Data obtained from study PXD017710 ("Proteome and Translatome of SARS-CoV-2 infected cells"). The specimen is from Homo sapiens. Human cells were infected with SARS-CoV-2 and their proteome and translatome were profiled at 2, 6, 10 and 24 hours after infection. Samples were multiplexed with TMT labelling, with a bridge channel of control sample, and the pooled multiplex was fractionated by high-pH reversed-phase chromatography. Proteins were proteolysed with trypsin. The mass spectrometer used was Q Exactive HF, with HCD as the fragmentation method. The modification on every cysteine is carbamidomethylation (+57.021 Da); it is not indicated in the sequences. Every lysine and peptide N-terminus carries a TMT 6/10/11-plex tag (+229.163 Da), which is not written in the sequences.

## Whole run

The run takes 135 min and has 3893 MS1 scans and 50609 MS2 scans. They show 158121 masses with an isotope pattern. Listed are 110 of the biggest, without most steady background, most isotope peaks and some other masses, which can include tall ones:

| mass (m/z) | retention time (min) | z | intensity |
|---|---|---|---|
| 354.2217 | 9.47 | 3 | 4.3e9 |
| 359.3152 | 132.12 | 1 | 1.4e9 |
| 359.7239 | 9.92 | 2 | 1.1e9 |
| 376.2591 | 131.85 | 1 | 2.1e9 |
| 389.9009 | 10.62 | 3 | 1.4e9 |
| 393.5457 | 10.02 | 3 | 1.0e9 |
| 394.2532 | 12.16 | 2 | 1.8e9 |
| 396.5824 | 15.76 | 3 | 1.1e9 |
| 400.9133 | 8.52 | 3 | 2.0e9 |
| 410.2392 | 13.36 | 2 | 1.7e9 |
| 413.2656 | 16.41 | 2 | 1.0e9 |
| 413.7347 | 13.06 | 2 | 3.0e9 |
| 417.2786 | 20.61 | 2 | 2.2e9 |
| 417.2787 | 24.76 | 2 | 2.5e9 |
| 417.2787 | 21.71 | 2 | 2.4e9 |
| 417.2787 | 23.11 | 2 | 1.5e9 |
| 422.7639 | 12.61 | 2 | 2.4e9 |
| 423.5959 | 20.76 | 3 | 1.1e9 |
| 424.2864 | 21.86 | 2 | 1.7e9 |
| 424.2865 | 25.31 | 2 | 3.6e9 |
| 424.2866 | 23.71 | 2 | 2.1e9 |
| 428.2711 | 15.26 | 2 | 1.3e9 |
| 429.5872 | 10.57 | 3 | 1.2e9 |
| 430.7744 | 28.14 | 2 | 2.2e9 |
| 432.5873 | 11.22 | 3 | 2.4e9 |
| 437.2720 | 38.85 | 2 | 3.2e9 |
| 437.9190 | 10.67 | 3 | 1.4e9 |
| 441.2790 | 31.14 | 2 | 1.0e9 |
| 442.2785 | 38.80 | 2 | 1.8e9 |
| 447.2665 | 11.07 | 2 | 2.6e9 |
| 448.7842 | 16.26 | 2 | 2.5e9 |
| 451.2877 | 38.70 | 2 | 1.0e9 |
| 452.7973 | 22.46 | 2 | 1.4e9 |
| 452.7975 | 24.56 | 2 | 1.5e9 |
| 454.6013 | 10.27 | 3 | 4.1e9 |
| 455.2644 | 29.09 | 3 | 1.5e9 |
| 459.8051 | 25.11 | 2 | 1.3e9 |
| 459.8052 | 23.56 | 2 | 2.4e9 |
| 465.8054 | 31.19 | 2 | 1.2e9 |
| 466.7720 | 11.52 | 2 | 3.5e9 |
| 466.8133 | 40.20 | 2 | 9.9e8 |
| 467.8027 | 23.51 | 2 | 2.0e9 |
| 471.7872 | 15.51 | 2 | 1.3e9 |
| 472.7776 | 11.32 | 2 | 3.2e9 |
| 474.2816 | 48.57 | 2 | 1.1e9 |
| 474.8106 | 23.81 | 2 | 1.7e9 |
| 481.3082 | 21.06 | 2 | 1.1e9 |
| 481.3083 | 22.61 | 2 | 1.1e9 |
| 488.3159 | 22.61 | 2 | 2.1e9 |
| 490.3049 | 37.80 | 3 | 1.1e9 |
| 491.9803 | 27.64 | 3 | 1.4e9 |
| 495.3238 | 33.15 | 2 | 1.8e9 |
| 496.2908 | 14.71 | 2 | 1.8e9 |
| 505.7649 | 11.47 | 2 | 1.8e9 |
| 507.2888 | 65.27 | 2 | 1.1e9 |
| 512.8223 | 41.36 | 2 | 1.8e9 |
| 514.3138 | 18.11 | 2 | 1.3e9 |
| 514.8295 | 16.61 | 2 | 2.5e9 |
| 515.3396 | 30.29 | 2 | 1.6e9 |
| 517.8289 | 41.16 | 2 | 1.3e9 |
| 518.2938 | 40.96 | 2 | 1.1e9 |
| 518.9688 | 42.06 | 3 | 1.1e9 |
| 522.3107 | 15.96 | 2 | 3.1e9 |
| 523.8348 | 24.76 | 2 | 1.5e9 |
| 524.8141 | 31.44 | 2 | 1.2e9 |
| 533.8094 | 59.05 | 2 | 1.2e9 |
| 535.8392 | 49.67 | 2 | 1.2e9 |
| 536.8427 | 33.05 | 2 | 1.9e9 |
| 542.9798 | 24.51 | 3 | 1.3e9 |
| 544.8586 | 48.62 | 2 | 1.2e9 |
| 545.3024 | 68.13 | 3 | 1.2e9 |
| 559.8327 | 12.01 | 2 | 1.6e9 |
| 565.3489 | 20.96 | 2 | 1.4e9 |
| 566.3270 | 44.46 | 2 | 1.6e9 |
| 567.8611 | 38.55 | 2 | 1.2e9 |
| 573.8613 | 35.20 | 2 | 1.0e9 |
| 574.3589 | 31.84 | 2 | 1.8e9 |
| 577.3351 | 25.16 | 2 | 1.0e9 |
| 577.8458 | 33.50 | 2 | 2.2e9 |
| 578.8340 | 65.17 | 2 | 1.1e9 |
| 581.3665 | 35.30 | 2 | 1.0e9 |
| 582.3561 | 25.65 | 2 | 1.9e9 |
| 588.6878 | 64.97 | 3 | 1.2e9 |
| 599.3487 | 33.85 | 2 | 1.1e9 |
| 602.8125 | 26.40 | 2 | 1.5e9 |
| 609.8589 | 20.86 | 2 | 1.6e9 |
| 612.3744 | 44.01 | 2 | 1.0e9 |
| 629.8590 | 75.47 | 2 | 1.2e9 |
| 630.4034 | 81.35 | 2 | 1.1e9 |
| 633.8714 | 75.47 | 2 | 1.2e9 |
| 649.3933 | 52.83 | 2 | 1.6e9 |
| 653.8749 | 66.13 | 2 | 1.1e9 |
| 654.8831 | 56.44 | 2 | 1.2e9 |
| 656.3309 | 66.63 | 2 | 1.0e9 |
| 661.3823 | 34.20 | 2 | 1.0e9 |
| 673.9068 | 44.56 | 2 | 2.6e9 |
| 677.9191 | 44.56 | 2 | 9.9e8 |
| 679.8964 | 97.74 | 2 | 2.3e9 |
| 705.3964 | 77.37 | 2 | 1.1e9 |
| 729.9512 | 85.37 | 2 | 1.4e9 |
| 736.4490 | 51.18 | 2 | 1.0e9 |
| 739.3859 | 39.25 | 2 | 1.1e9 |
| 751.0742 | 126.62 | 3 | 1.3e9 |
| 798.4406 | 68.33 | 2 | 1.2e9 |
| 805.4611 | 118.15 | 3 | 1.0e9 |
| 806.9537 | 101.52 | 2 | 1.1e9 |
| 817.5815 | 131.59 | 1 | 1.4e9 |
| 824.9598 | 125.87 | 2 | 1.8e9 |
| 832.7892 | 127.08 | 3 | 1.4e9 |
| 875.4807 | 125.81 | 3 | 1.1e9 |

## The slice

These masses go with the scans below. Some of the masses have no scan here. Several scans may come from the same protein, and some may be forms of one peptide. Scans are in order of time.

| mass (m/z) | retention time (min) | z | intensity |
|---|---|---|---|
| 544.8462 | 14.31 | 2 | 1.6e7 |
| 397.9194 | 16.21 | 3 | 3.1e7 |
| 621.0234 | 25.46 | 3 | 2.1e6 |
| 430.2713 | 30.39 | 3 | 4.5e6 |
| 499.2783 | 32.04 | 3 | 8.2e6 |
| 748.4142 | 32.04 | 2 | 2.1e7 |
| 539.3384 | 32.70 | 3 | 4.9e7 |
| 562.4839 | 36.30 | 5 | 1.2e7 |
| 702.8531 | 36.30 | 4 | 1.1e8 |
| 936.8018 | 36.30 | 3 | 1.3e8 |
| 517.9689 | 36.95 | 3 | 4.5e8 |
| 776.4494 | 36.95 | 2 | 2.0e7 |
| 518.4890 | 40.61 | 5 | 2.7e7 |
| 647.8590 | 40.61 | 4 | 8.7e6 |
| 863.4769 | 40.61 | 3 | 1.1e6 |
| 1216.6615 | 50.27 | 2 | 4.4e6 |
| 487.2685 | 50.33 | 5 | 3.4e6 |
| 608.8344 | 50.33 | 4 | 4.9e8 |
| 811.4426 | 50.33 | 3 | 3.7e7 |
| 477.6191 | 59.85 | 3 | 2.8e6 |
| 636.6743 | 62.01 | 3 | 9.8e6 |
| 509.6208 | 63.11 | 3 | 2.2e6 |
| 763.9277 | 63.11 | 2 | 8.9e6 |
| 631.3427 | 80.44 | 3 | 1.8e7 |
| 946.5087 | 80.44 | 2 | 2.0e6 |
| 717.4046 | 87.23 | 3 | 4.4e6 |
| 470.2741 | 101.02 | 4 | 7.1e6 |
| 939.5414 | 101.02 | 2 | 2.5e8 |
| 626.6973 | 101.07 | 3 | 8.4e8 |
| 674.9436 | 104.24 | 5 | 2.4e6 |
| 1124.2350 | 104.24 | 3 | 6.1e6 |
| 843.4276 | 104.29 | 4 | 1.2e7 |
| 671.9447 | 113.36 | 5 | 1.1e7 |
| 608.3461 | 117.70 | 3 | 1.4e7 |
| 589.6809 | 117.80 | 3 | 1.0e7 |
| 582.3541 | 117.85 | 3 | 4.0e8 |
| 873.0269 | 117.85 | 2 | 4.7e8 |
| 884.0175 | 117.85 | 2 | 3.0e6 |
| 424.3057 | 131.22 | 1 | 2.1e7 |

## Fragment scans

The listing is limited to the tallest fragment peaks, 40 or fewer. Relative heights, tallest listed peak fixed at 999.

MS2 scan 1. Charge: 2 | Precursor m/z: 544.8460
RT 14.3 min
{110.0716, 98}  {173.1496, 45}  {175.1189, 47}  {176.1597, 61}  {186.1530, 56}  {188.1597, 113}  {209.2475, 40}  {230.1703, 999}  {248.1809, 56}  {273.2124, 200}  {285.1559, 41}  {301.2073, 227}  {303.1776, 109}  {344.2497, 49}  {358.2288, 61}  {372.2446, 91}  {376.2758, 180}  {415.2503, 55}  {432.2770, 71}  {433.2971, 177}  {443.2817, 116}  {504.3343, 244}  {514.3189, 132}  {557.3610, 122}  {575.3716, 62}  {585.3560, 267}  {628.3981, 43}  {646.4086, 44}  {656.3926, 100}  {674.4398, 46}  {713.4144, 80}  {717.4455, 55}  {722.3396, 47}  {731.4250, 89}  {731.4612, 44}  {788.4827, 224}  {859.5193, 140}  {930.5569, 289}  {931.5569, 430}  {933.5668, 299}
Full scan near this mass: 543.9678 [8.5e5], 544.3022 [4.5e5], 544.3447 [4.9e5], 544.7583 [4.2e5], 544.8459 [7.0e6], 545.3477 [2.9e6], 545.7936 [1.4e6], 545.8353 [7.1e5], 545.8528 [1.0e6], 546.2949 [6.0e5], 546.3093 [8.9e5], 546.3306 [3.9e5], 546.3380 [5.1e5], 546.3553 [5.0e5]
Identified fragments: y1 +K (376.2758), y2 +Q (504.3343), y3 +A (575.3716), y4 +A (646.4086), y5 +A (717.4455), y6 +A (788.4827), b1 +A (301.2073), b2 +A (372.2446), b3 +A (443.2817), b4 +A (514.3189), b5 +A (585.3560), b6 +Q (713.4144), y3-H2O (557.3610), y4-H2O (628.3981), a1 (273.2124), a2 (344.2497), int AAAA (285.1559), tag ion (230.1703)
Leading candidate: AAAAAQK, probability 99%
Protein: Small ribosomal subunit protein uS15m (MRPS15, P82914) (or a close relative)

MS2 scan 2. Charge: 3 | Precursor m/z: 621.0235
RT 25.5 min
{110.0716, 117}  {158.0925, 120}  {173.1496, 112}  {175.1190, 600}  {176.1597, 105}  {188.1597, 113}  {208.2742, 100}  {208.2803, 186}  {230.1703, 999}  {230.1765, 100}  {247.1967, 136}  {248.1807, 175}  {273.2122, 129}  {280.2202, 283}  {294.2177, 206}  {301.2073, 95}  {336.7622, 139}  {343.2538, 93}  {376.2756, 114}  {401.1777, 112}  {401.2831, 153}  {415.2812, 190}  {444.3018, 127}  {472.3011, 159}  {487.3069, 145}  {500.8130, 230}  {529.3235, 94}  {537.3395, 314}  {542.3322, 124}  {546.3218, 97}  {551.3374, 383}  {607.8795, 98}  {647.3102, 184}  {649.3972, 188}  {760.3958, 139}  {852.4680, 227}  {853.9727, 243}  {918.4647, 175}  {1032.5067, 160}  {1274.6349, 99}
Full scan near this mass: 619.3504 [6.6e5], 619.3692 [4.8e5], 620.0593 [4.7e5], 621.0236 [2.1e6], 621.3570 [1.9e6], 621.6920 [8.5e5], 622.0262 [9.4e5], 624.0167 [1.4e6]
Identified fragments: y1 +R (175.1190), y5 (647.3102), y6 +I (760.3958), y8 +GT (918.4647), y9 +N (1032.5067), y11 +LE (1274.6349), b1++ +K (294.2177), b3++ +LE (415.2812), b4++ +N (472.3011), b5++ +G (500.8130), b6++ +T (551.3374), b7++ +I (607.8795), y1-NH3 (158.0925), y3-NH3 (401.1777), b6-H2O++ (542.3322), b8-H2O++ (649.3972), tag ion (230.1703)
Leading candidate: KLENGTITQNER, probability 99%
Protein: Inositol 1,4,5-trisphosphate-gated calcium channel ITPR2 (ITPR2, Q14571)

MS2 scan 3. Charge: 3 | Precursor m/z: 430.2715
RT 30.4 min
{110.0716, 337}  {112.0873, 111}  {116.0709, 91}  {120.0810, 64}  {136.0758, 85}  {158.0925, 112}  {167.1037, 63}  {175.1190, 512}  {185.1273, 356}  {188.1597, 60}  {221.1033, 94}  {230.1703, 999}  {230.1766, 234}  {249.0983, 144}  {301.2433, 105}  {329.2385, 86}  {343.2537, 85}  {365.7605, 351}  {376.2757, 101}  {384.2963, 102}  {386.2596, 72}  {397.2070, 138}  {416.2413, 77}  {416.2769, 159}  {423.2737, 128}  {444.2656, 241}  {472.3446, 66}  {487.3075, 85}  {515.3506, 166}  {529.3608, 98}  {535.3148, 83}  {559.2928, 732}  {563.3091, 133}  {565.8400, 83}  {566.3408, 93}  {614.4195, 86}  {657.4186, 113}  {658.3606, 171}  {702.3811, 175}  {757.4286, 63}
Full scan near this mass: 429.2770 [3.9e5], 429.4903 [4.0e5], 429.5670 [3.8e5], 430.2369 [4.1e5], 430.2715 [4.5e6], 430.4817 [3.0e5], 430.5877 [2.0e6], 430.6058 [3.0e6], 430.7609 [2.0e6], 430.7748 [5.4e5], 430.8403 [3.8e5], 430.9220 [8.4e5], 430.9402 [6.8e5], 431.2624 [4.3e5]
Identified fragments: y1 +R (175.1190), y4++ +VVK (365.7605), y5++ +D (423.2737), b1 +V (329.2385), b2 +D (444.2656), b3 +D (559.2928), b4 +V (658.3606), b5 +V (757.4286), y1-NH3 (158.0925), y2-NH3 (515.3506), y3-NH3 (614.4195), a1 (301.2433), imm. R-NH3 (112.0873), tag ion (230.1703)
Leading candidate: VDDVVKR, probability 99%
Protein: Small ribosomal subunit protein uS15m (MRPS15, P82914)

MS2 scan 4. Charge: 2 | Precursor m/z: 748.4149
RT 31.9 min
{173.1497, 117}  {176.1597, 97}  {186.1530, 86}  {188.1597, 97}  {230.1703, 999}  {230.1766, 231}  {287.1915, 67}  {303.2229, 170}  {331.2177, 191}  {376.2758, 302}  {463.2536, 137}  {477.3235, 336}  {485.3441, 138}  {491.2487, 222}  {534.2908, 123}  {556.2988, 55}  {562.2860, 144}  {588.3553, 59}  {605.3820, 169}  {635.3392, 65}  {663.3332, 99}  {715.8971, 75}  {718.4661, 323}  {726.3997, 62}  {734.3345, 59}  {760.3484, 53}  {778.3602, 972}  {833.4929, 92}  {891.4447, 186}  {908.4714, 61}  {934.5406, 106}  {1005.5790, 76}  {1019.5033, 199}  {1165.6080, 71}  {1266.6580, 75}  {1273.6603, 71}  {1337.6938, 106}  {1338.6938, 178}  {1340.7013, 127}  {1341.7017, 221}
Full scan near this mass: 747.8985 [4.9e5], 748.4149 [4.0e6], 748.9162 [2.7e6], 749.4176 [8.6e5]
Identified fragments: y1 +K (376.2758), y2 +T (477.3235), y3 +Q (605.3820), y4 +L (718.4661), y5 +D (833.4929), y6 +T (934.5406), y7 +A (1005.5790), y8 +C (1165.6080), b1 +T (331.2177), b2 +C (491.2487), b3 +A (562.2860), b4 +T (663.3332), b5 +D (778.3602), b6 +L (891.4447), b7 +Q (1019.5033), y3-NH3 (588.3553), b5-H2O (760.3484), a1 (303.2229), a2 (463.2536), a3 (534.2908), a4 (635.3392), tag ion (230.1703)
Leading candidate: TCATDLQTK, probability 99%
Protein: 3'(2'),5'-bisphosphate nucleotidase 1 (BPNT1, O95861)

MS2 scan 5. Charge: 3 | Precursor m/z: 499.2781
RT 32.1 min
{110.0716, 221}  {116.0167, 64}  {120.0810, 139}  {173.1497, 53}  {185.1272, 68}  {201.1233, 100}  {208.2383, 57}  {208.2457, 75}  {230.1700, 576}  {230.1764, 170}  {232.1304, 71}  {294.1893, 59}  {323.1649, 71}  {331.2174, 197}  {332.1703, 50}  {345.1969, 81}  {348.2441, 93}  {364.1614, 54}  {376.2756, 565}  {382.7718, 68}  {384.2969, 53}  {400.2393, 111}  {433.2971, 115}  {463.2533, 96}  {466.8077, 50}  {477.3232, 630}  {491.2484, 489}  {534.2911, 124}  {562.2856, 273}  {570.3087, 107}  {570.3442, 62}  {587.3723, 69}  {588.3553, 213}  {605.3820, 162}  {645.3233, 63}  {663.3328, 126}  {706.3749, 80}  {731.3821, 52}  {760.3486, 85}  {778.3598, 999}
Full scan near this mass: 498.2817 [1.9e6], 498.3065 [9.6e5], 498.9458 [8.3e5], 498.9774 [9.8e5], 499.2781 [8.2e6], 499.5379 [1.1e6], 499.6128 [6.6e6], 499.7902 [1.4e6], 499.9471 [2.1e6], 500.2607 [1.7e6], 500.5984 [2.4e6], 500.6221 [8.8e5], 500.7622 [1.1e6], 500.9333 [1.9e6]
Same neutral mass as scan 4, at another charge and at about the same time. Shared peaks include scan 4's b1, b2, b3, b4, b5, y1, y2 and y3.
Identified fragments: y1 +K (376.2756), y2 +T (477.3232), y3 +Q (605.3820), b1 +T (331.2174), b2 +C (491.2484), b3 +A (562.2856), b4 +T (663.3328), b5 +D (778.3598), y3-H2O (587.3723), y3-NH3 (588.3553), y3-H2O++ (294.1893), b4-H2O (645.3233), b5-H2O (760.3486), a2 (463.2533), a3 (534.2911), tag ion (230.1700)
Leading candidate: TCATDLQTK, probability 99%
Protein: 3'(2'),5'-bisphosphate nucleotidase 1 (BPNT1, O95861)

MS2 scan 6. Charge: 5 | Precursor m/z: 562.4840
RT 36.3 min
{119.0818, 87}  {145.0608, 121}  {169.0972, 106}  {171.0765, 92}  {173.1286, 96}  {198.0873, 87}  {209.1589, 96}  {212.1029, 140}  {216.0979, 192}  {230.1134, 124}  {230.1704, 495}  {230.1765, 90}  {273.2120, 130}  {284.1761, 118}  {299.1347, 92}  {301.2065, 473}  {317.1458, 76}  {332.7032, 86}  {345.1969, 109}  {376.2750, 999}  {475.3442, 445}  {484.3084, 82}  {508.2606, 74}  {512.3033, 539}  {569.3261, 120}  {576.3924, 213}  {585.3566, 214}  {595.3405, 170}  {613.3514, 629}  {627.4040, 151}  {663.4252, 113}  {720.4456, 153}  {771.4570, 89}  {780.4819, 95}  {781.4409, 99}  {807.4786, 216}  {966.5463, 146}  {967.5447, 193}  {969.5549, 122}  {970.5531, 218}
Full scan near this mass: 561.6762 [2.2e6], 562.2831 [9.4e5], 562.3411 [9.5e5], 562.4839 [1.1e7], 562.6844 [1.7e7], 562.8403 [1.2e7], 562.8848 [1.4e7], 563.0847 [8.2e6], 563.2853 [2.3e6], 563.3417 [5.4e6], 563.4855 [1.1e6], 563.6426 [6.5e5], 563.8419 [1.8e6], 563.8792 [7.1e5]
Identified fragments: y1 +K (376.2750), y2 +V (475.3442), y3 +T (576.3924), y4 +S (663.4252), y5 +G (720.4456), y6 +S (807.4786), b1 +A (301.2065), b3 +PN (512.3033), b4 +T (613.3514), b6 +PA (781.4409), b4-H2O (595.3405), a1 (273.2120), a3 (484.3084), a4 (585.3566), int SG (145.0608), int PA (169.0972), int NT-H2O (198.0873), int PN (212.1029), int NT (216.0979), int QT (230.1134), int SQT-H2O (299.1347), int SQT (317.1458), tag ion (230.1704)
Leading candidate: APNTPASGANGDGSMSQTQSGSTVK, probability 90%
Protein: Protease 1 (P15636, Achromobacter lyticus), a common contaminant

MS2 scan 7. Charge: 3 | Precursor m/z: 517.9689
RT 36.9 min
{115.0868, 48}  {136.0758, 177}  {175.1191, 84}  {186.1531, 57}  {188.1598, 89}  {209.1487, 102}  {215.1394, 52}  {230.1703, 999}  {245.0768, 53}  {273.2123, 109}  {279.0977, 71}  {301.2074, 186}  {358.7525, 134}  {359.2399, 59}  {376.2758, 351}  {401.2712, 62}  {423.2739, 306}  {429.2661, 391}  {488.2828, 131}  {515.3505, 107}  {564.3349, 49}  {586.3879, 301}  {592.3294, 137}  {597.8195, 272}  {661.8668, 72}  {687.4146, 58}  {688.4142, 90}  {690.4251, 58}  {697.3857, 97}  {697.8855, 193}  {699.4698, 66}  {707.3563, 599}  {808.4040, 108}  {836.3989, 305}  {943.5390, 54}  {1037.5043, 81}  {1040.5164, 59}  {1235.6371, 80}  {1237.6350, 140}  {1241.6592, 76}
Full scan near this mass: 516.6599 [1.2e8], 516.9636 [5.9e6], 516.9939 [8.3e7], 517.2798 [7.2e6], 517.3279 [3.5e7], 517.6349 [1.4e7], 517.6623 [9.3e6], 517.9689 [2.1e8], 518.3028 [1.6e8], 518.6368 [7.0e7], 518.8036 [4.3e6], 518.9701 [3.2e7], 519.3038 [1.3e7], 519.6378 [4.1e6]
Identified fragments: y1 +K (376.2758), y4++ +LAR (358.7525), y5++ +E (423.2739), b1 +A (301.2074), b2 +Q (429.2661), b3 +Y (592.3294), b4 +D (707.3563), b5 +E (836.3989), y2-NH3 (515.3505), y3-NH3 (586.3879), y4-NH3 (699.4698), y6-NH3 (943.5390), a1 (273.2123), a2 (401.2712), a3 (564.3349), a5 (808.4040), int DE (245.0768), int YD (279.0977), imm. Y (136.0758), tag ion (230.1703)
Leading candidate: AQYDELARK, probability 99%
Protein: Keratin, type I cytoskeletal 18 (KRT18, P05783) (or a close relative)

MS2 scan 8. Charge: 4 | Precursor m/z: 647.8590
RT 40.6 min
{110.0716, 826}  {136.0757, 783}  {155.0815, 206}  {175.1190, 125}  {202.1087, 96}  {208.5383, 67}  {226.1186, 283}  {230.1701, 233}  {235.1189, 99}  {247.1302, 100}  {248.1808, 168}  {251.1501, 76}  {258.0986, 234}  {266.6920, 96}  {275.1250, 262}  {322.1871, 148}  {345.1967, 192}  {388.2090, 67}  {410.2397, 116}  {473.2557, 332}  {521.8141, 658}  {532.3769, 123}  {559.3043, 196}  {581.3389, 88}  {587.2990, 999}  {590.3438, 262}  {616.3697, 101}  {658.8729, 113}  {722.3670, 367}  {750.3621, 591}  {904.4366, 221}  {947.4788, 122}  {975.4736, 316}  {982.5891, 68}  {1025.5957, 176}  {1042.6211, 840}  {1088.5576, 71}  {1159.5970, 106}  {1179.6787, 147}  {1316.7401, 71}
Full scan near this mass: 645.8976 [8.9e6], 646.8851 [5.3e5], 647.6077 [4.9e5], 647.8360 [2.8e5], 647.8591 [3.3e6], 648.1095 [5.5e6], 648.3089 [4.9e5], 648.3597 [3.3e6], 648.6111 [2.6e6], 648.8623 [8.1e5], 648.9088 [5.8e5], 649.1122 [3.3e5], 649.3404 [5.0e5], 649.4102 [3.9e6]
Identified fragments: y1 +R (175.1190), y2 +K (532.3769), y2++ (266.6920), y7 (1042.6211), y7++ (521.8141), y8 +H (1179.6787), y8++ (590.3438), y9 +H (1316.7401), y9++ (658.8729), y14+++ (581.3389), b1 +D (345.1967), b2 +Q (473.2557), b3 +N (587.2990), b4 +Y (750.3621), b6 +PG (904.4366), b7 +A (975.4736), b8 +I (1088.5576), b9 +A (1159.5970), y7-NH3 (1025.5957), a3 (559.3043), a4 (722.3670), a7 (947.4788), int PG (155.0815), int PGA (226.1186), int HP (235.1189), int HH-CO (247.1302), int IH (251.1501), int HH (275.1250), int AIH (322.1871), int IHH (388.2090), int PGAIA (410.2397), imm. H (110.0716), imm. Y (136.0757), tag ion (230.1701)
Leading candidate: DQNYPGAIAIHHPNVAEKR, probability 99%
Protein: Protease 1 (P15636, Achromobacter lyticus), a common contaminant

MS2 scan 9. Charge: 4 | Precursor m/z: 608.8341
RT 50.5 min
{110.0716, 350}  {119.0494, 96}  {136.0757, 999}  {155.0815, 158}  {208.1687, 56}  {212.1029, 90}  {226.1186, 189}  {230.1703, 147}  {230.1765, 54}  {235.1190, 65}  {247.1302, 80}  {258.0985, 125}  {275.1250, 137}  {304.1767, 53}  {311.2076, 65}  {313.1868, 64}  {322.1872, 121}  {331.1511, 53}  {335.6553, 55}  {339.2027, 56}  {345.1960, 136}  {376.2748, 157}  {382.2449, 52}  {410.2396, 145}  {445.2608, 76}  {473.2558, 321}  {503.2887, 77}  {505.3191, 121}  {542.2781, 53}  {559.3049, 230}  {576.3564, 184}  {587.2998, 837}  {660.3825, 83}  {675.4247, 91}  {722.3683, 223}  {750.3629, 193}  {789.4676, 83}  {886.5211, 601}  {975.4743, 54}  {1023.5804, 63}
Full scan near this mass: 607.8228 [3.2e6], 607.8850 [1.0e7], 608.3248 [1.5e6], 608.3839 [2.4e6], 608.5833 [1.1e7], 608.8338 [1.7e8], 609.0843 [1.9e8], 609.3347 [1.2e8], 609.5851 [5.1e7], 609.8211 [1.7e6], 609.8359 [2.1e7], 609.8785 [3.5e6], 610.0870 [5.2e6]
Compared with scan 8, this peptide measures about 156.10 Da lighter. The peaks in common include scan 8's b1, b2, b3, b4 and b7. Moved by the same mass: that scan's y2 to 376.2748 (y1 here), y7 to 886.5211 (y6 here), y8 to 1023.5804 (y7 here).
Identified fragments: y1 +K (376.2748), y2 +E (505.3191), y3 +A (576.3564), y4 +V (675.4247), y5 +N (789.4676), y6 +P (886.5211), y7 +H (1023.5804), b1 +D (345.1960), b2 +Q (473.2558), b3 +N (587.2998), b4 +Y (750.3629), b7 +PGA (975.4743), y7-H2O++ (503.2887), a2 (445.2608), a3 (559.3049), a4 (722.3683), int PG (155.0815), int PN (212.1029), int PGA (226.1186), int HP (235.1190), int HH-CO (247.1302), int HH (275.1250), int GAIA (313.1868), int AIH (322.1872), int PGAI (339.2027), int PGAIA (410.2396), imm. H (110.0716), imm. Y (136.0757), tag ion (230.1703)
Leading candidate: DQNYPGAIAIHHPNVAEK, probability 99%
Protein: Protease 1 (P15636, Achromobacter lyticus), a common contaminant

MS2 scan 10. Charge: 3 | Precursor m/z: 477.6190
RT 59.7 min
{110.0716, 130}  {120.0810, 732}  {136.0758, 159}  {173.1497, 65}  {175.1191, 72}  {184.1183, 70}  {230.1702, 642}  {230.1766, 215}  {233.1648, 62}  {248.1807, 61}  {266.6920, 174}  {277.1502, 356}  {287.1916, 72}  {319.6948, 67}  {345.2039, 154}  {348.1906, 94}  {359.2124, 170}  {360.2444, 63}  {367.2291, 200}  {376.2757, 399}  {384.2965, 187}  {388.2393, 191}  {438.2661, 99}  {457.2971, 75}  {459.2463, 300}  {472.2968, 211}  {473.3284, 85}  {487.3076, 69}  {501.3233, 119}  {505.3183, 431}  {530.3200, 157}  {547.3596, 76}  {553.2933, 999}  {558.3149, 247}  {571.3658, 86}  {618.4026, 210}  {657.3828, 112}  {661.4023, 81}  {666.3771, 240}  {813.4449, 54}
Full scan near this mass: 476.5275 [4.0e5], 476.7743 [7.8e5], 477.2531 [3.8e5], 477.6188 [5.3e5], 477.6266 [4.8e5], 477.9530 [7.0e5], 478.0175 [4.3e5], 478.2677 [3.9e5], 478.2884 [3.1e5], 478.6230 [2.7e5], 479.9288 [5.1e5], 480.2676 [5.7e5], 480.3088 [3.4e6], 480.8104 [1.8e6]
Identified fragments: y1 +K (376.2757), y2 +E (505.3183), y3 +L (618.4026), b1 +H (367.2291), b1++ (184.1183), b2 +A (438.2661), b3 +D (553.2933), b3++ (277.1502), b4 +I (666.3771), b5 +F (813.4449), y2-H2O (487.3076), imm. H (110.0716), imm. F (120.0810), tag ion (230.1702)
Leading candidate: HADIFLEK, probability 99%
Protein: Inositol 1,4,5-trisphosphate-gated calcium channel ITPR2 (ITPR2, Q14571)

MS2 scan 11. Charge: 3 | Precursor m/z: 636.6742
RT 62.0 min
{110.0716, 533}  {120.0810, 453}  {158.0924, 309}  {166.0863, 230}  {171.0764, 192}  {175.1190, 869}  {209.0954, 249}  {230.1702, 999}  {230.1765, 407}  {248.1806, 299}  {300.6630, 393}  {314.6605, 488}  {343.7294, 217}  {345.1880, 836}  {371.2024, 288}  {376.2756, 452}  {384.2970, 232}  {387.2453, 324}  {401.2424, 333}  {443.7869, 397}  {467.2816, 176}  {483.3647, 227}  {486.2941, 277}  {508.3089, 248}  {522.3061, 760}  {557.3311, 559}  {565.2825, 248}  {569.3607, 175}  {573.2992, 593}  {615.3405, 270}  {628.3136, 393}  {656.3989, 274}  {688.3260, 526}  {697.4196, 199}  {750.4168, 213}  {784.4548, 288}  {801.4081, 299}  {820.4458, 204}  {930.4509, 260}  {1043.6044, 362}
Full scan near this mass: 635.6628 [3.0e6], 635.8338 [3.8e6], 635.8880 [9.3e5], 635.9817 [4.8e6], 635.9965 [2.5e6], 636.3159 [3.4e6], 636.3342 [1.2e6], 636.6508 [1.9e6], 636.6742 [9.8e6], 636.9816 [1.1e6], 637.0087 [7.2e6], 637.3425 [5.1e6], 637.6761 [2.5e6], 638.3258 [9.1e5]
Identified fragments: y1 +R (175.1190), b5++ (401.2424), b7 +LE (1043.6044), b7++ (522.3061), b11++ (750.4168), y1-NH3 (158.0924), y3-CH4SO (345.1880), y5-CH4SO (573.2992), y6-CH4SO (688.3260), y7-CH4SO (801.4081), y8-CH4SO (930.4509), b3-NH3 (569.3607), b4-NH3 (697.4196), b5-NH3 (784.4548), precursor-CH4SO+++ (615.3405), tag ion (230.1702)
Leading candidate: RTVQSLEIDLDSM[+15.9949]R, probability 90%
Protein: Keratin, type I cytoskeletal 18 (KRT18, P05783) (or a close relative)

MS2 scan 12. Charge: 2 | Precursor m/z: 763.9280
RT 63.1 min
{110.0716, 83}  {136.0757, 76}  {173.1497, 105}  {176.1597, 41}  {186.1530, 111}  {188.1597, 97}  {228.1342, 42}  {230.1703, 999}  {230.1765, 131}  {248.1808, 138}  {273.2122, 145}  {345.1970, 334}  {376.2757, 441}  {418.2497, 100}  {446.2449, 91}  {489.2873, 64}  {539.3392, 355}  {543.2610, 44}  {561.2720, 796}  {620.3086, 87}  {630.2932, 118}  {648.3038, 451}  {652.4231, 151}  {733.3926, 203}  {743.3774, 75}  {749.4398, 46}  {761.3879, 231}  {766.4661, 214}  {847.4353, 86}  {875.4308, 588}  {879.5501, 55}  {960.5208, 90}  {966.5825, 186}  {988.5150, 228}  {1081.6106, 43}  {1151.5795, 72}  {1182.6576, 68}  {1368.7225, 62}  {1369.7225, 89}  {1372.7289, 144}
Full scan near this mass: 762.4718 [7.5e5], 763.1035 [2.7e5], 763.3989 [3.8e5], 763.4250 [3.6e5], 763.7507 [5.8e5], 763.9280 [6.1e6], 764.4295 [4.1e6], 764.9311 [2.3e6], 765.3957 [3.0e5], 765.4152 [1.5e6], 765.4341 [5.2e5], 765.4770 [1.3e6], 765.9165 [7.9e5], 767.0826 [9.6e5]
Identified fragments: y1 +K (376.2757), y2 +Y (539.3392), y3 +L (652.4231), y4 +N (766.4661), y5 +I (879.5501), y6 +S (966.5825), y7 +D (1081.6106), y8 +T (1182.6576), b1 +D (345.1970), b2 +T (446.2449), b3 +D (561.2720), b4 +S (648.3038), b5 +I (761.3879), b6 +N (875.4308), b7 +L (988.5150), b8 +Y (1151.5795), y4-NH3 (749.4398), b3-H2O (543.2610), b4-H2O (630.2932), b5-H2O (743.3774), a2 (418.2497), a4 (620.3086), a5 (733.3926), a6 (847.4353), a7 (960.5208), int IN (228.1342), imm. Y (136.0757), tag ion (230.1703)
Leading candidate: DTDSINLYK, probability 99%
Protein: Exportin-1 (XPO1, O14980)

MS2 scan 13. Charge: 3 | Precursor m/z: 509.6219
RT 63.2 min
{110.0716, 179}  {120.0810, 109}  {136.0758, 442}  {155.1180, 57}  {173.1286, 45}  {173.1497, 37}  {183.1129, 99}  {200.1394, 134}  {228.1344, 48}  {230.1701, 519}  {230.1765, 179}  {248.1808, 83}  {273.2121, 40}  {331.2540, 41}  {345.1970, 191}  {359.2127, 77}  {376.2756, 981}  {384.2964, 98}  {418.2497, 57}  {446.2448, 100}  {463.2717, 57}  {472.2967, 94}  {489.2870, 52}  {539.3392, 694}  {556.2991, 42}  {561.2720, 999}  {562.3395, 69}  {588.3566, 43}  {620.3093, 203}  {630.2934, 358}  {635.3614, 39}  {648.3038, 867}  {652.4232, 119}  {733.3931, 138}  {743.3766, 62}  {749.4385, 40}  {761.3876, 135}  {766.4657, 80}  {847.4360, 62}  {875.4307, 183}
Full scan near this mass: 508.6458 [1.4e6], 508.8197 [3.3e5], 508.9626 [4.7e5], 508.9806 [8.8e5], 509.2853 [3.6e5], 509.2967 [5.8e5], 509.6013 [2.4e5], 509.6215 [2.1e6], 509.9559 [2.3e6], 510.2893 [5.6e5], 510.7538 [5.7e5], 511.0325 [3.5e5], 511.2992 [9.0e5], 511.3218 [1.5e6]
Same neutral mass as scan 12, in a different charge state and at about the same time. Recurring here: scan 12's b3, b4, b5, b6, y1, y2, y3 and y4.
Identified fragments: y1 +K (376.2756), y2 +Y (539.3392), y3 +L (652.4232), y4 +N (766.4657), b1 +D (345.1970), b2 +T (446.2448), b3 +D (561.2720), b4 +S (648.3038), b5 +I (761.3876), b6 +N (875.4307), y4-NH3 (749.4385), b4-H2O (630.2934), b5-H2O (743.3766), a2 (418.2497), a4 (620.3093), a5 (733.3931), a6 (847.4360), int IN-CO (200.1394), int IN (228.1344), imm. Y (136.0758), tag ion (230.1701)
Leading candidate: DTDSINLYK, probability 99%
Protein: Exportin-1 (XPO1, O14980)

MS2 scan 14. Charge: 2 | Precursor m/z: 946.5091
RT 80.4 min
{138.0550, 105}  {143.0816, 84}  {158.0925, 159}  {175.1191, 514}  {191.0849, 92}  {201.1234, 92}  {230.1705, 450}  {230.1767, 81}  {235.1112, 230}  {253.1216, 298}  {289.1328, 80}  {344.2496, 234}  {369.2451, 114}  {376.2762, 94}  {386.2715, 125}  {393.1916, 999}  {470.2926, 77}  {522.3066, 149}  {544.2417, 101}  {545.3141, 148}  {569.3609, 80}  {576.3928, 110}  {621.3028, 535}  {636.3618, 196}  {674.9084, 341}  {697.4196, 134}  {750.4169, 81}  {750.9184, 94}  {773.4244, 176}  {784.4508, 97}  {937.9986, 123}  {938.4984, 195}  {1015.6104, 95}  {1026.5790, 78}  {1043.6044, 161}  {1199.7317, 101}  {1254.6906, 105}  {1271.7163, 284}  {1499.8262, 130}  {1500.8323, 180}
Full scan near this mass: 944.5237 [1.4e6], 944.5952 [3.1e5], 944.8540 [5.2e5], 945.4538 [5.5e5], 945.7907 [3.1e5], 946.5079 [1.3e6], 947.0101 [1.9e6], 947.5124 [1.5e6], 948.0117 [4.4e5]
Relative to scan 11, the neutral mass is about 16.00 Da lighter. Recurring here: scan 11's b7, b7++, b11++ and y1.
Identified fragments: y1 +R (175.1191), y3 +SM (393.1916), y5 +LD (621.3028), b1 +R (386.2715), b7 (1043.6044), b7++ (522.3066), b9 +ID (1271.7163), b9++ (636.3618), b11 +LD (1499.8262), b11++ (750.4169), y1-NH3 (158.0925), y2-NH3 (289.1328), b2-NH3 (470.2926), b3-NH3 (569.3609), b4-NH3 (697.4196), b5-NH3 (784.4508), b7-NH3 (1026.5790), b9-NH3 (1254.6906), a7 (1015.6104), precursor-NH3++ (937.9986), int TV (201.1234), tag ion (230.1705), b11++ M+1 (750.9184), precursor-NH3++ M+1 (938.4984), b11 M+1 (1500.8323)
Leading candidate: RTVQSLEIDLDSMR, probability 90%
Protein: Keratin, type I cytoskeletal 18 (KRT18, P05783) (or a close relative)

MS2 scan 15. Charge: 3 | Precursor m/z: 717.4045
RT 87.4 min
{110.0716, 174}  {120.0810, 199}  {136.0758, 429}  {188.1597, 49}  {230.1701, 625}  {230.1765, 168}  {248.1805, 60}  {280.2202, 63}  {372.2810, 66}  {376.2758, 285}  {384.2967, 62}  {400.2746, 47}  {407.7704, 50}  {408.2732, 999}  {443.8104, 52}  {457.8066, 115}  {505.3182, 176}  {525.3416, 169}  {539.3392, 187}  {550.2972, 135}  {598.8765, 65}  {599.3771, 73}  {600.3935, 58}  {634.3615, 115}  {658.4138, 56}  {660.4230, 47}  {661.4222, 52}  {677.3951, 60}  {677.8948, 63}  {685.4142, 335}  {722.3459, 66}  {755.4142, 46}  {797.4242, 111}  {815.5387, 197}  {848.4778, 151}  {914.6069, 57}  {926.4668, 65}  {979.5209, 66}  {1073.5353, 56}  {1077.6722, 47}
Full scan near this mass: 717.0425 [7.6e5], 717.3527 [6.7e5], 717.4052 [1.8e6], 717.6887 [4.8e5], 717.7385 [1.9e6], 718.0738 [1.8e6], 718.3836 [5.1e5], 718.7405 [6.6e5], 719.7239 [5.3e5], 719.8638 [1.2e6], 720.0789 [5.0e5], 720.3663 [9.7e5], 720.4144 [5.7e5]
Identified fragments: y1 +K (376.2758), y2 +E (505.3182), y3 +E (634.3615), y4 +Y (797.4242), y5 +E (926.4668), y6 +F (1073.5353), b3 +KLD (815.5387), b3++ (408.2732), b4 +V (914.6069), b4++ (457.8066), b5 +Y (1077.6722), b5++ (539.3392), b7++ +FE (677.3951), imm. F (120.0810), imm. Y (136.0758), tag ion (230.1701), b7++ M+1 (677.8948)
Leading candidate: KLDVYFEYEEK, probability 99%
Protein: Sec1 family domain-containing protein 1 (SCFD1, Q8WVM8)

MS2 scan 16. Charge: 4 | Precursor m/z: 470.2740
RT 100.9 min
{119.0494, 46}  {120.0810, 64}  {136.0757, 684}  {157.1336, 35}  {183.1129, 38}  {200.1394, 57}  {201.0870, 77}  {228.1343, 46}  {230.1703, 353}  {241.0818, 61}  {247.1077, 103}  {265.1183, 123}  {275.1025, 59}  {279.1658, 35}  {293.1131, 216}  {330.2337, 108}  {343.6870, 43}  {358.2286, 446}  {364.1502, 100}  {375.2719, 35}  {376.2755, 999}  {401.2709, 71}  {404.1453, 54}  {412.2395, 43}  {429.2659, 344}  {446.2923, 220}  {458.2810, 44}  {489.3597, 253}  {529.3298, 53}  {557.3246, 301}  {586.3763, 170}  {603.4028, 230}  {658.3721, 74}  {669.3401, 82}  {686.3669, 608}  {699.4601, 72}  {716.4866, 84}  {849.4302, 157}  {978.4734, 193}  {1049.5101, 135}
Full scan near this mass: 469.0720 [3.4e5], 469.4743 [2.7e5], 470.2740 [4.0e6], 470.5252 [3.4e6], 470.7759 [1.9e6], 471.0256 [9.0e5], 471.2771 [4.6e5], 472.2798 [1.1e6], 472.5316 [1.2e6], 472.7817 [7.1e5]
Identified fragments: y1 +K (376.2755), y2 +I (489.3597), y3 +N (603.4028), y4 +L (716.4866), b1 +Q (358.2286), b2 +A (429.2659), b3 +Q (557.3246), b4 +E (686.3669), b5 +Y (849.4302), b6 +E (978.4734), b7 +A (1049.5101), y3-NH3 (586.3763), y4-NH3 (699.4601), b2-NH3 (412.2395), b4-NH3 (669.3401), a1 (330.2337), a2 (401.2709), a3 (529.3298), a4 (658.3721), int LN-CO (200.1394), int EA (201.0870), int LN (228.1343), int EY-CO (265.1183), int EY-H2O (275.1025), int EY (293.1131), int YEA (364.1502), imm. Y (136.0757), tag ion (230.1703)
Leading candidate: QAQEYEALLNIK, probability 99%
Protein: Keratin, type I cytoskeletal 18 (KRT18, P05783) (or a close relative)

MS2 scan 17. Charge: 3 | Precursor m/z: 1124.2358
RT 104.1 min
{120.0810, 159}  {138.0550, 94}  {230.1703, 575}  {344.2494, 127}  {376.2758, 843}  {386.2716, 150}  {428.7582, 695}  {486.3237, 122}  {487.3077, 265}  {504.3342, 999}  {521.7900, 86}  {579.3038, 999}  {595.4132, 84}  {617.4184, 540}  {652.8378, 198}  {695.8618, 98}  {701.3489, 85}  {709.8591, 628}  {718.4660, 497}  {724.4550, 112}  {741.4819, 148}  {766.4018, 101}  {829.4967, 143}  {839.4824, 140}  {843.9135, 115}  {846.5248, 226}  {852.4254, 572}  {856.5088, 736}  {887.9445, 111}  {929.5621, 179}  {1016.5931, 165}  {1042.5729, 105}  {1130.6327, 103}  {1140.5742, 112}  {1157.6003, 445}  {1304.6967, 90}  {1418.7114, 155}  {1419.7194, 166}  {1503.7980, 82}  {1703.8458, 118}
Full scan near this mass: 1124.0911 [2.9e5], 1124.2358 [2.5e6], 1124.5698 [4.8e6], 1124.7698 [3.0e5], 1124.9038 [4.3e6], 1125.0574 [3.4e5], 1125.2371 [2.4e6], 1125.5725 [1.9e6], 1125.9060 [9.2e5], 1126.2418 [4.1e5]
Identified fragments: y1 +K (376.2758), y2 +Q (504.3342), y3 +I (617.4184), y4 +T (718.4660), y5 +Q (846.5248), b1 +R (386.2716), b4 +LLE (741.4819), b5 +D (856.5088), b5++ (428.7582), b7 +GE (1042.5729), b7++ (521.7900), b8 +D (1157.6003), b8++ (579.3038), b9++ +F (652.8378), b10 +N (1418.7114), b10++ (709.8591), b11++ +L (766.4018), b13 +GD (1703.8458), b13++ (852.4254), b14++ +A (887.9445), y2-H2O (486.3237), y2-NH3 (487.3077), y5-NH3 (829.4967), y6-CH4SO (929.5621), y7-CH4SO (1016.5931), y8-CH4SO (1130.6327), y10-CH4SO (1304.6967), y11-CH4SO (1419.7194), b3-NH3 (595.4132), b4-NH3 (724.4550), b5-NH3 (839.4824), b8-NH3 (1140.5742), b10-NH3++ (701.3489), b13-NH3++ (843.9135), imm. F (120.0810), tag ion (230.1703)
Leading candidate: RLLEDGEDFNLGDALDSSNSM[+15.9949]QTIQK, probability 99%
Protein: Keratin, type I cytoskeletal 18 (KRT18, P05783) (or a close relative)

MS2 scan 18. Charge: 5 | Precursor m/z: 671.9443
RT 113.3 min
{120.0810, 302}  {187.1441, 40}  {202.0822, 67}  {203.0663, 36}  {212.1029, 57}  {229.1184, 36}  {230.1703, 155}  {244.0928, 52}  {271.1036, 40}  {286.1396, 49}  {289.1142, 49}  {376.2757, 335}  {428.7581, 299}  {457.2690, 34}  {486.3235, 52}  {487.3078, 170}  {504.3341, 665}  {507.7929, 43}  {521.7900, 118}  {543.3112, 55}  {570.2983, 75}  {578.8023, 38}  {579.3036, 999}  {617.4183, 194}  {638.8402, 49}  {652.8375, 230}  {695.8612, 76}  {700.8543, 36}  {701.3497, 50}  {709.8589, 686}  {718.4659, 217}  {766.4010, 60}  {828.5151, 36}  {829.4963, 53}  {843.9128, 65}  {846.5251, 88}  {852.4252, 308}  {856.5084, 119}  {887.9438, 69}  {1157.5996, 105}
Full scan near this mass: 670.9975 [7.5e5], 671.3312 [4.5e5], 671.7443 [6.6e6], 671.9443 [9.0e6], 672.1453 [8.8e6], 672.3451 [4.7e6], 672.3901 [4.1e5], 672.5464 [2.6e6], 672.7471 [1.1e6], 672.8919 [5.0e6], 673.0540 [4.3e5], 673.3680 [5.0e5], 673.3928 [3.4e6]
Identified fragments: y1 +K (376.2757), y2 +Q (504.3341), y3 +I (617.4183), y4 +T (718.4659), y5 +Q (846.5251), b5 (856.5084), b5++ (428.7581), b6++ +G (457.2690), b7++ +E (521.7900), b8 +D (1157.5996), b8++ (579.3036), b9++ +F (652.8375), b10++ +N (709.8589), b11++ +L (766.4010), b13++ +GD (852.4252), b14++ +A (887.9438), y2-H2O (486.3235), y2-NH3 (487.3078), y5-H2O (828.5151), y5-NH3 (829.4963), b8-H2O++ (570.2983), b10-H2O++ (700.8543), b10-NH3++ (701.3497), b13-NH3++ (843.9128), int SN (202.0822), int DS (203.0663), int LD (229.1184), int GDA (244.0928), int SSN-H2O (271.1036), int LGD (286.1396), int SSN (289.1142), imm. F (120.0810), tag ion (230.1703)
Leading candidate: RLLEDGEDFNLGDALDSSNSMQTIQK picked at isotope +1, probability 98%
Protein: Keratin, type I cytoskeletal 18 (KRT18, P05783) (or a close relative)

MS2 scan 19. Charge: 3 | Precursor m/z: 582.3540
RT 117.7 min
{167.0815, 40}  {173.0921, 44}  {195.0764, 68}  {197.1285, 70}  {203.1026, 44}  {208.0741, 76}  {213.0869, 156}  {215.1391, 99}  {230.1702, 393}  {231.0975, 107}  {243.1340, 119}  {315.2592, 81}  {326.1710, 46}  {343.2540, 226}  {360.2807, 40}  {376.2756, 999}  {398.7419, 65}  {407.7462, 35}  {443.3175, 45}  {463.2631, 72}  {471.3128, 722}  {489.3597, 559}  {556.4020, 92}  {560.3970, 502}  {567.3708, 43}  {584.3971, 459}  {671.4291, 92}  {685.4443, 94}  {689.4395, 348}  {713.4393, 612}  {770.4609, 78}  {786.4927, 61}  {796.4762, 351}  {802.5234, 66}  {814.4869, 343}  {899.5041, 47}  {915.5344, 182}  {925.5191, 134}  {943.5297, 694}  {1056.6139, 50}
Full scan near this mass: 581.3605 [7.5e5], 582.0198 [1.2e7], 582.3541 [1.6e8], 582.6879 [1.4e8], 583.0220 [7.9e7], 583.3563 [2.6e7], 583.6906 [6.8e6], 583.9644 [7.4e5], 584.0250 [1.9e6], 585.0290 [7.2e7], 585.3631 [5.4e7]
Identified fragments: y1 +K (376.2756), y2 +L (489.3597), y3 +A (560.3970), y4 +E (689.4395), y5 +I (802.5234), b1 +L (343.2540), b2 +Q (471.3128), b3 +L (584.3971), b4 +E (713.4393), b5 +T (814.4869), b6 +E (943.5297), b7 +I (1056.6139), y4-H2O (671.4291), b3-NH3 (567.3708), b5-H2O (796.4762), b6-H2O (925.5191), a1 (315.2592), a2 (443.3175), a3 (556.4020), a4 (685.4443), a5 (786.4927), a6 (915.5344), int ET-CO (203.1026), int ET-H2O (213.0869), int LE-CO (215.1391), int ET (231.0975), int LE (243.1340), tag ion (230.1702)
Leading candidate: LQLETEIEALK, probability 99%
Protein: Keratin, type I cytoskeletal 18 (KRT18, P05783) (or a close relative)

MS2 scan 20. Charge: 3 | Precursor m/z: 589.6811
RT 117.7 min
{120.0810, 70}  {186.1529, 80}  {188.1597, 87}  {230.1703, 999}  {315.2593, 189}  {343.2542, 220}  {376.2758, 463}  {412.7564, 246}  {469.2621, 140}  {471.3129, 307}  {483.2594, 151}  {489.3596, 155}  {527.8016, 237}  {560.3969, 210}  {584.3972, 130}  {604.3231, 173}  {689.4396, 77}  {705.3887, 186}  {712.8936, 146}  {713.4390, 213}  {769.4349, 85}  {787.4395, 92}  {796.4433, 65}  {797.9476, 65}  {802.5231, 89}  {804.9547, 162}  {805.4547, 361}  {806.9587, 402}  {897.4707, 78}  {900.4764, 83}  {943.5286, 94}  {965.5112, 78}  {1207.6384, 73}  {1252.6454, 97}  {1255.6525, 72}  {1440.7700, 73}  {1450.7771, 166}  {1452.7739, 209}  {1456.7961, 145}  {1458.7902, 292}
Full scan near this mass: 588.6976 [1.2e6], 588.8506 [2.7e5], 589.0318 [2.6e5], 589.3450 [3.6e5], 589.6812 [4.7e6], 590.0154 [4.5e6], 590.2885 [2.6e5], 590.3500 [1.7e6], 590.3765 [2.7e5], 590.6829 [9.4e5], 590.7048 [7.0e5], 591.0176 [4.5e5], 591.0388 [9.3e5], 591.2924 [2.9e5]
Compared with scan 19, the neutral mass is about 21.98 Da heavier. The peaks in common include scan 19's b1, b2, b3, b4, b6, y1, y2 and y3.
Identified fragments: y1 +K (376.2758), y2 +L (489.3596), y3 +A (560.3969), y5++ +IE[+21.9819] (412.7564), y7++ +TE (527.8016), y10++ +QLE (712.8936), b1 +L (343.2542), b2 +Q (471.3129), b3 +L (584.3972), b4 +E (713.4390), b6 +TE (943.5286), b8 +IE[+21.9819] (1207.6384), a1 (315.2593), tag ion (230.1703)
Leading candidate: LQLETEIEALK with a sodium ion in place of a proton (+21.982 Da); the site is not settled, probability 90%
Protein: Keratin, type I cytoskeletal 18 (KRT18, P05783) (or a close relative)

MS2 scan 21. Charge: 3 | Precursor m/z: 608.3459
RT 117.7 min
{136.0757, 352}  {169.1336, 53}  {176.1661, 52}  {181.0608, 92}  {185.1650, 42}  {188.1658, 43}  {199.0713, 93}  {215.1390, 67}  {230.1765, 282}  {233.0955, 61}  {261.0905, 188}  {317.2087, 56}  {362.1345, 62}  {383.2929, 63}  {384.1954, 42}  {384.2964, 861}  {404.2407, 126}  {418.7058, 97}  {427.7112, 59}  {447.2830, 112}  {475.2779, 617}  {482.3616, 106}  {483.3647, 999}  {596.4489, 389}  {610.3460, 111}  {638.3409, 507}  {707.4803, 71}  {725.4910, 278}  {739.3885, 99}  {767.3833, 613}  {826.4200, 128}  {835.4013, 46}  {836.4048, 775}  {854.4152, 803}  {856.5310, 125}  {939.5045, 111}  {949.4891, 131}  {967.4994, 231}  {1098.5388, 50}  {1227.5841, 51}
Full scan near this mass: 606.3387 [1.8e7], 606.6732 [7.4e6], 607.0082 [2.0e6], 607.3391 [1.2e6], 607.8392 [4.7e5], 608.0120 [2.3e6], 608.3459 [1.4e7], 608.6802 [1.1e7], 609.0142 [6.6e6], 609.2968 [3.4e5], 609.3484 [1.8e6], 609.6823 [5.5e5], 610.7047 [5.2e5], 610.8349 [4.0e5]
Identified fragments: b5 (836.4048), b6 +L (949.4891), imm. Y (136.0757)
Leading candidate: AQYDELARKN[+0.9840]R, probability 15%; alternatively AQYDELARKNR picked at isotope +1, probability 15%; alternatively another sequence or form, probability 70%
The extra dalton could be deamidation or an isotope peak.
Protein: Keratin, type I cytoskeletal 18 (KRT18, P05783) (or a close relative), if the peptide is right

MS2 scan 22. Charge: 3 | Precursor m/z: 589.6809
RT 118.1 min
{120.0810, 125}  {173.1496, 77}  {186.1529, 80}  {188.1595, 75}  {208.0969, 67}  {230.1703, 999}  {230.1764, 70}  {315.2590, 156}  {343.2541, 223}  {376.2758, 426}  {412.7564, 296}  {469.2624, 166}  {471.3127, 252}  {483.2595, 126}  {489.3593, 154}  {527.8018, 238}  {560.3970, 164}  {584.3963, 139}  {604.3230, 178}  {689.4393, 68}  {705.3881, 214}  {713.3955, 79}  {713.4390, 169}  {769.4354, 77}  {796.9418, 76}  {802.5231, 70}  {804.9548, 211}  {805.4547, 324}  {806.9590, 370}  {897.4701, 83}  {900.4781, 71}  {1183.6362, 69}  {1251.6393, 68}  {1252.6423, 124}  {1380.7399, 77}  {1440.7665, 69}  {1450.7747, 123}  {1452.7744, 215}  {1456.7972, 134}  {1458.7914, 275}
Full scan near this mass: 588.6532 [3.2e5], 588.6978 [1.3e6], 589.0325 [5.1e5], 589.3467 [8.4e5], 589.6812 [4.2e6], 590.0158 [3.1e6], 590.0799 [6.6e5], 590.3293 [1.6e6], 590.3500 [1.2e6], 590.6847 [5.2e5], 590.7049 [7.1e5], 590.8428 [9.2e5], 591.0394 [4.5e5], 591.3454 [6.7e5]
The same precursor as scan 20 and at about the same time. Recurring here: scan 20's b2, b3, b4, y1, y2, y3, y5++ and y7++.
Identified fragments: y1 +K (376.2758), y2 +L (489.3593), y3 +A (560.3970), y5++ +IE[+21.9819] (412.7564), y7++ +TE (527.8018), y8 +E (1183.6362), b1 +L (343.2541), b2 +Q (471.3127), b3 +L (584.3963), b4 +E (713.4390), a1 (315.2590), tag ion (230.1703)
Leading candidate: LQLETEIEALK and a sodium ion in place of a proton (+21.982 Da), position not fixed by the fragments, probability 90%
Protein: Keratin, type I cytoskeletal 18 (KRT18, P05783) (or a close relative)

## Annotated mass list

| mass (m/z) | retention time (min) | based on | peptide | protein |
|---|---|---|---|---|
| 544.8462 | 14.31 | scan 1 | AAAAAQK | MRPS15 (or a close relative) |
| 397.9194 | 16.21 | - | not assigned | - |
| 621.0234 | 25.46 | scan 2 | KLENGTITQNER | ITPR2 |
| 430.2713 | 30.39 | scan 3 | VDDVVKR | MRPS15 |
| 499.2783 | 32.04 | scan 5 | TCATDLQTK | BPNT1 |
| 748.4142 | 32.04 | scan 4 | TCATDLQTK | BPNT1 |
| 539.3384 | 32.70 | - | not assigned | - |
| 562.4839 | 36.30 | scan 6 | APNTPASGANGDGSMSQTQSGSTVK | Protease 1 (P15636) of Achromobacter lyticus, a contaminant |
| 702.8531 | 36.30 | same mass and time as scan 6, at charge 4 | APNTPASGANGDGSMSQTQSGSTVK | Protease 1 (P15636) of Achromobacter lyticus, a contaminant |
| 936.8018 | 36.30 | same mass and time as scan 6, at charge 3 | APNTPASGANGDGSMSQTQSGSTVK | Protease 1 (P15636) of Achromobacter lyticus, a contaminant |
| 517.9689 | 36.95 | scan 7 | AQYDELARK | KRT18 (or a close relative) |
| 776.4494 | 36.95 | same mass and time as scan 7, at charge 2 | AQYDELARK | KRT18 (or a close relative) |
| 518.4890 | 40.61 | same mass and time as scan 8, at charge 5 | DQNYPGAIAIHHPNVAEKR | Protease 1 (P15636) of Achromobacter lyticus, a contaminant |
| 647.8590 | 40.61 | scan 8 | DQNYPGAIAIHHPNVAEKR | Protease 1 (P15636) of Achromobacter lyticus, a contaminant |
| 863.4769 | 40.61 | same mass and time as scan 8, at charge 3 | DQNYPGAIAIHHPNVAEKR | Protease 1 (P15636) of Achromobacter lyticus, a contaminant |
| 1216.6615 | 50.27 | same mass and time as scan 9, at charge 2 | DQNYPGAIAIHHPNVAEK | Protease 1 (P15636) of Achromobacter lyticus, a contaminant |
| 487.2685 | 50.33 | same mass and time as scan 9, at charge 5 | DQNYPGAIAIHHPNVAEK | Protease 1 (P15636) of Achromobacter lyticus, a contaminant |
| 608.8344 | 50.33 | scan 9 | DQNYPGAIAIHHPNVAEK | Protease 1 (P15636) of Achromobacter lyticus, a contaminant |
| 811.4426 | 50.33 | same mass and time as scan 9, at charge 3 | DQNYPGAIAIHHPNVAEK | Protease 1 (P15636) of Achromobacter lyticus, a contaminant |
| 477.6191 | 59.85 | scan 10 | HADIFLEK | ITPR2 |
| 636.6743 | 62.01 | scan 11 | RTVQSLEIDLDSM[+15.9949]R | KRT18 (or a close relative) |
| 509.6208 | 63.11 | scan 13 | DTDSINLYK | XPO1 |
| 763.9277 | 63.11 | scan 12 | DTDSINLYK | XPO1 |
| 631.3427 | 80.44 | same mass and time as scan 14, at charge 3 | RTVQSLEIDLDSMR | KRT18 (or a close relative) |
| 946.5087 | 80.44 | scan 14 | RTVQSLEIDLDSMR | KRT18 (or a close relative) |
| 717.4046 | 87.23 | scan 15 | KLDVYFEYEEK | SCFD1 |
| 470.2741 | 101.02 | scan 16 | QAQEYEALLNIK | KRT18 (or a close relative) |
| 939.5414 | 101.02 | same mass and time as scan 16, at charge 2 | QAQEYEALLNIK | KRT18 (or a close relative) |
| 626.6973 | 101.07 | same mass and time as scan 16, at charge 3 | QAQEYEALLNIK | KRT18 (or a close relative) |
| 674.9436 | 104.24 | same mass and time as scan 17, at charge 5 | RLLEDGEDFNLGDALDSSNSM[+15.9949]QTIQK | KRT18 (or a close relative) |
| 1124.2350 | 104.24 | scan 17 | RLLEDGEDFNLGDALDSSNSM[+15.9949]QTIQK | KRT18 (or a close relative) |
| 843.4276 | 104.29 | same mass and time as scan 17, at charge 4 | RLLEDGEDFNLGDALDSSNSM[+15.9949]QTIQK | KRT18 (or a close relative) |
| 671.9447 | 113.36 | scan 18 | RLLEDGEDFNLGDALDSSNSMQTIQK picked at isotope +1 | KRT18 (or a close relative) |
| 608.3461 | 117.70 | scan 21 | AQYDELARKN[+0.9840]R (only a guess) | KRT18 (or a close relative), if the peptide is right |
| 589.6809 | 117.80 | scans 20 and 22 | LQLETEIEALK + a sodium ion in place of a proton (+21.982 Da) (site open) | KRT18 (or a close relative) |
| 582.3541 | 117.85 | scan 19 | LQLETEIEALK | KRT18 (or a close relative) |
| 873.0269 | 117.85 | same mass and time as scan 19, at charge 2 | LQLETEIEALK | KRT18 (or a close relative) |
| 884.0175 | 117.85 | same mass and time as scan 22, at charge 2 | LQLETEIEALK with a sodium ion in place of a proton (+21.982 Da); the site is not settled | KRT18 (or a close relative) |
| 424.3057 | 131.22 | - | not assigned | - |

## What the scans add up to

- Scans 1 and 3: 2 peptides of Small ribosomal subunit protein uS15m (MRPS15, P82914). These scans cover residues 85-91 and 229-235 of its 257 residues. 1 of the peptides could also come from a close relative.
- Scans 2 and 10: 2 peptides of Inositol 1,4,5-trisphosphate-gated calcium channel ITPR2 (ITPR2, Q14571). These scans cover residues 458-469 and 1470-1477 of its 2701 residues.
- Scans 6, 8 and 9: 3 peptides of Protease 1 (P15636, Achromobacter lyticus), a common contaminant. These scans cover residues 287-311 and 343-361 of its 653 residues.
- Scans 7, 11, 14, 16, 17, 18, 19, 20 and 22: 5 peptides of Keratin, type I cytoskeletal 18 (KRT18, P05783). These scans cover residues 197-207, 254-262, 301-314, 359-370 and 382-407 of its 430 residues. Scan 21 may belong here too.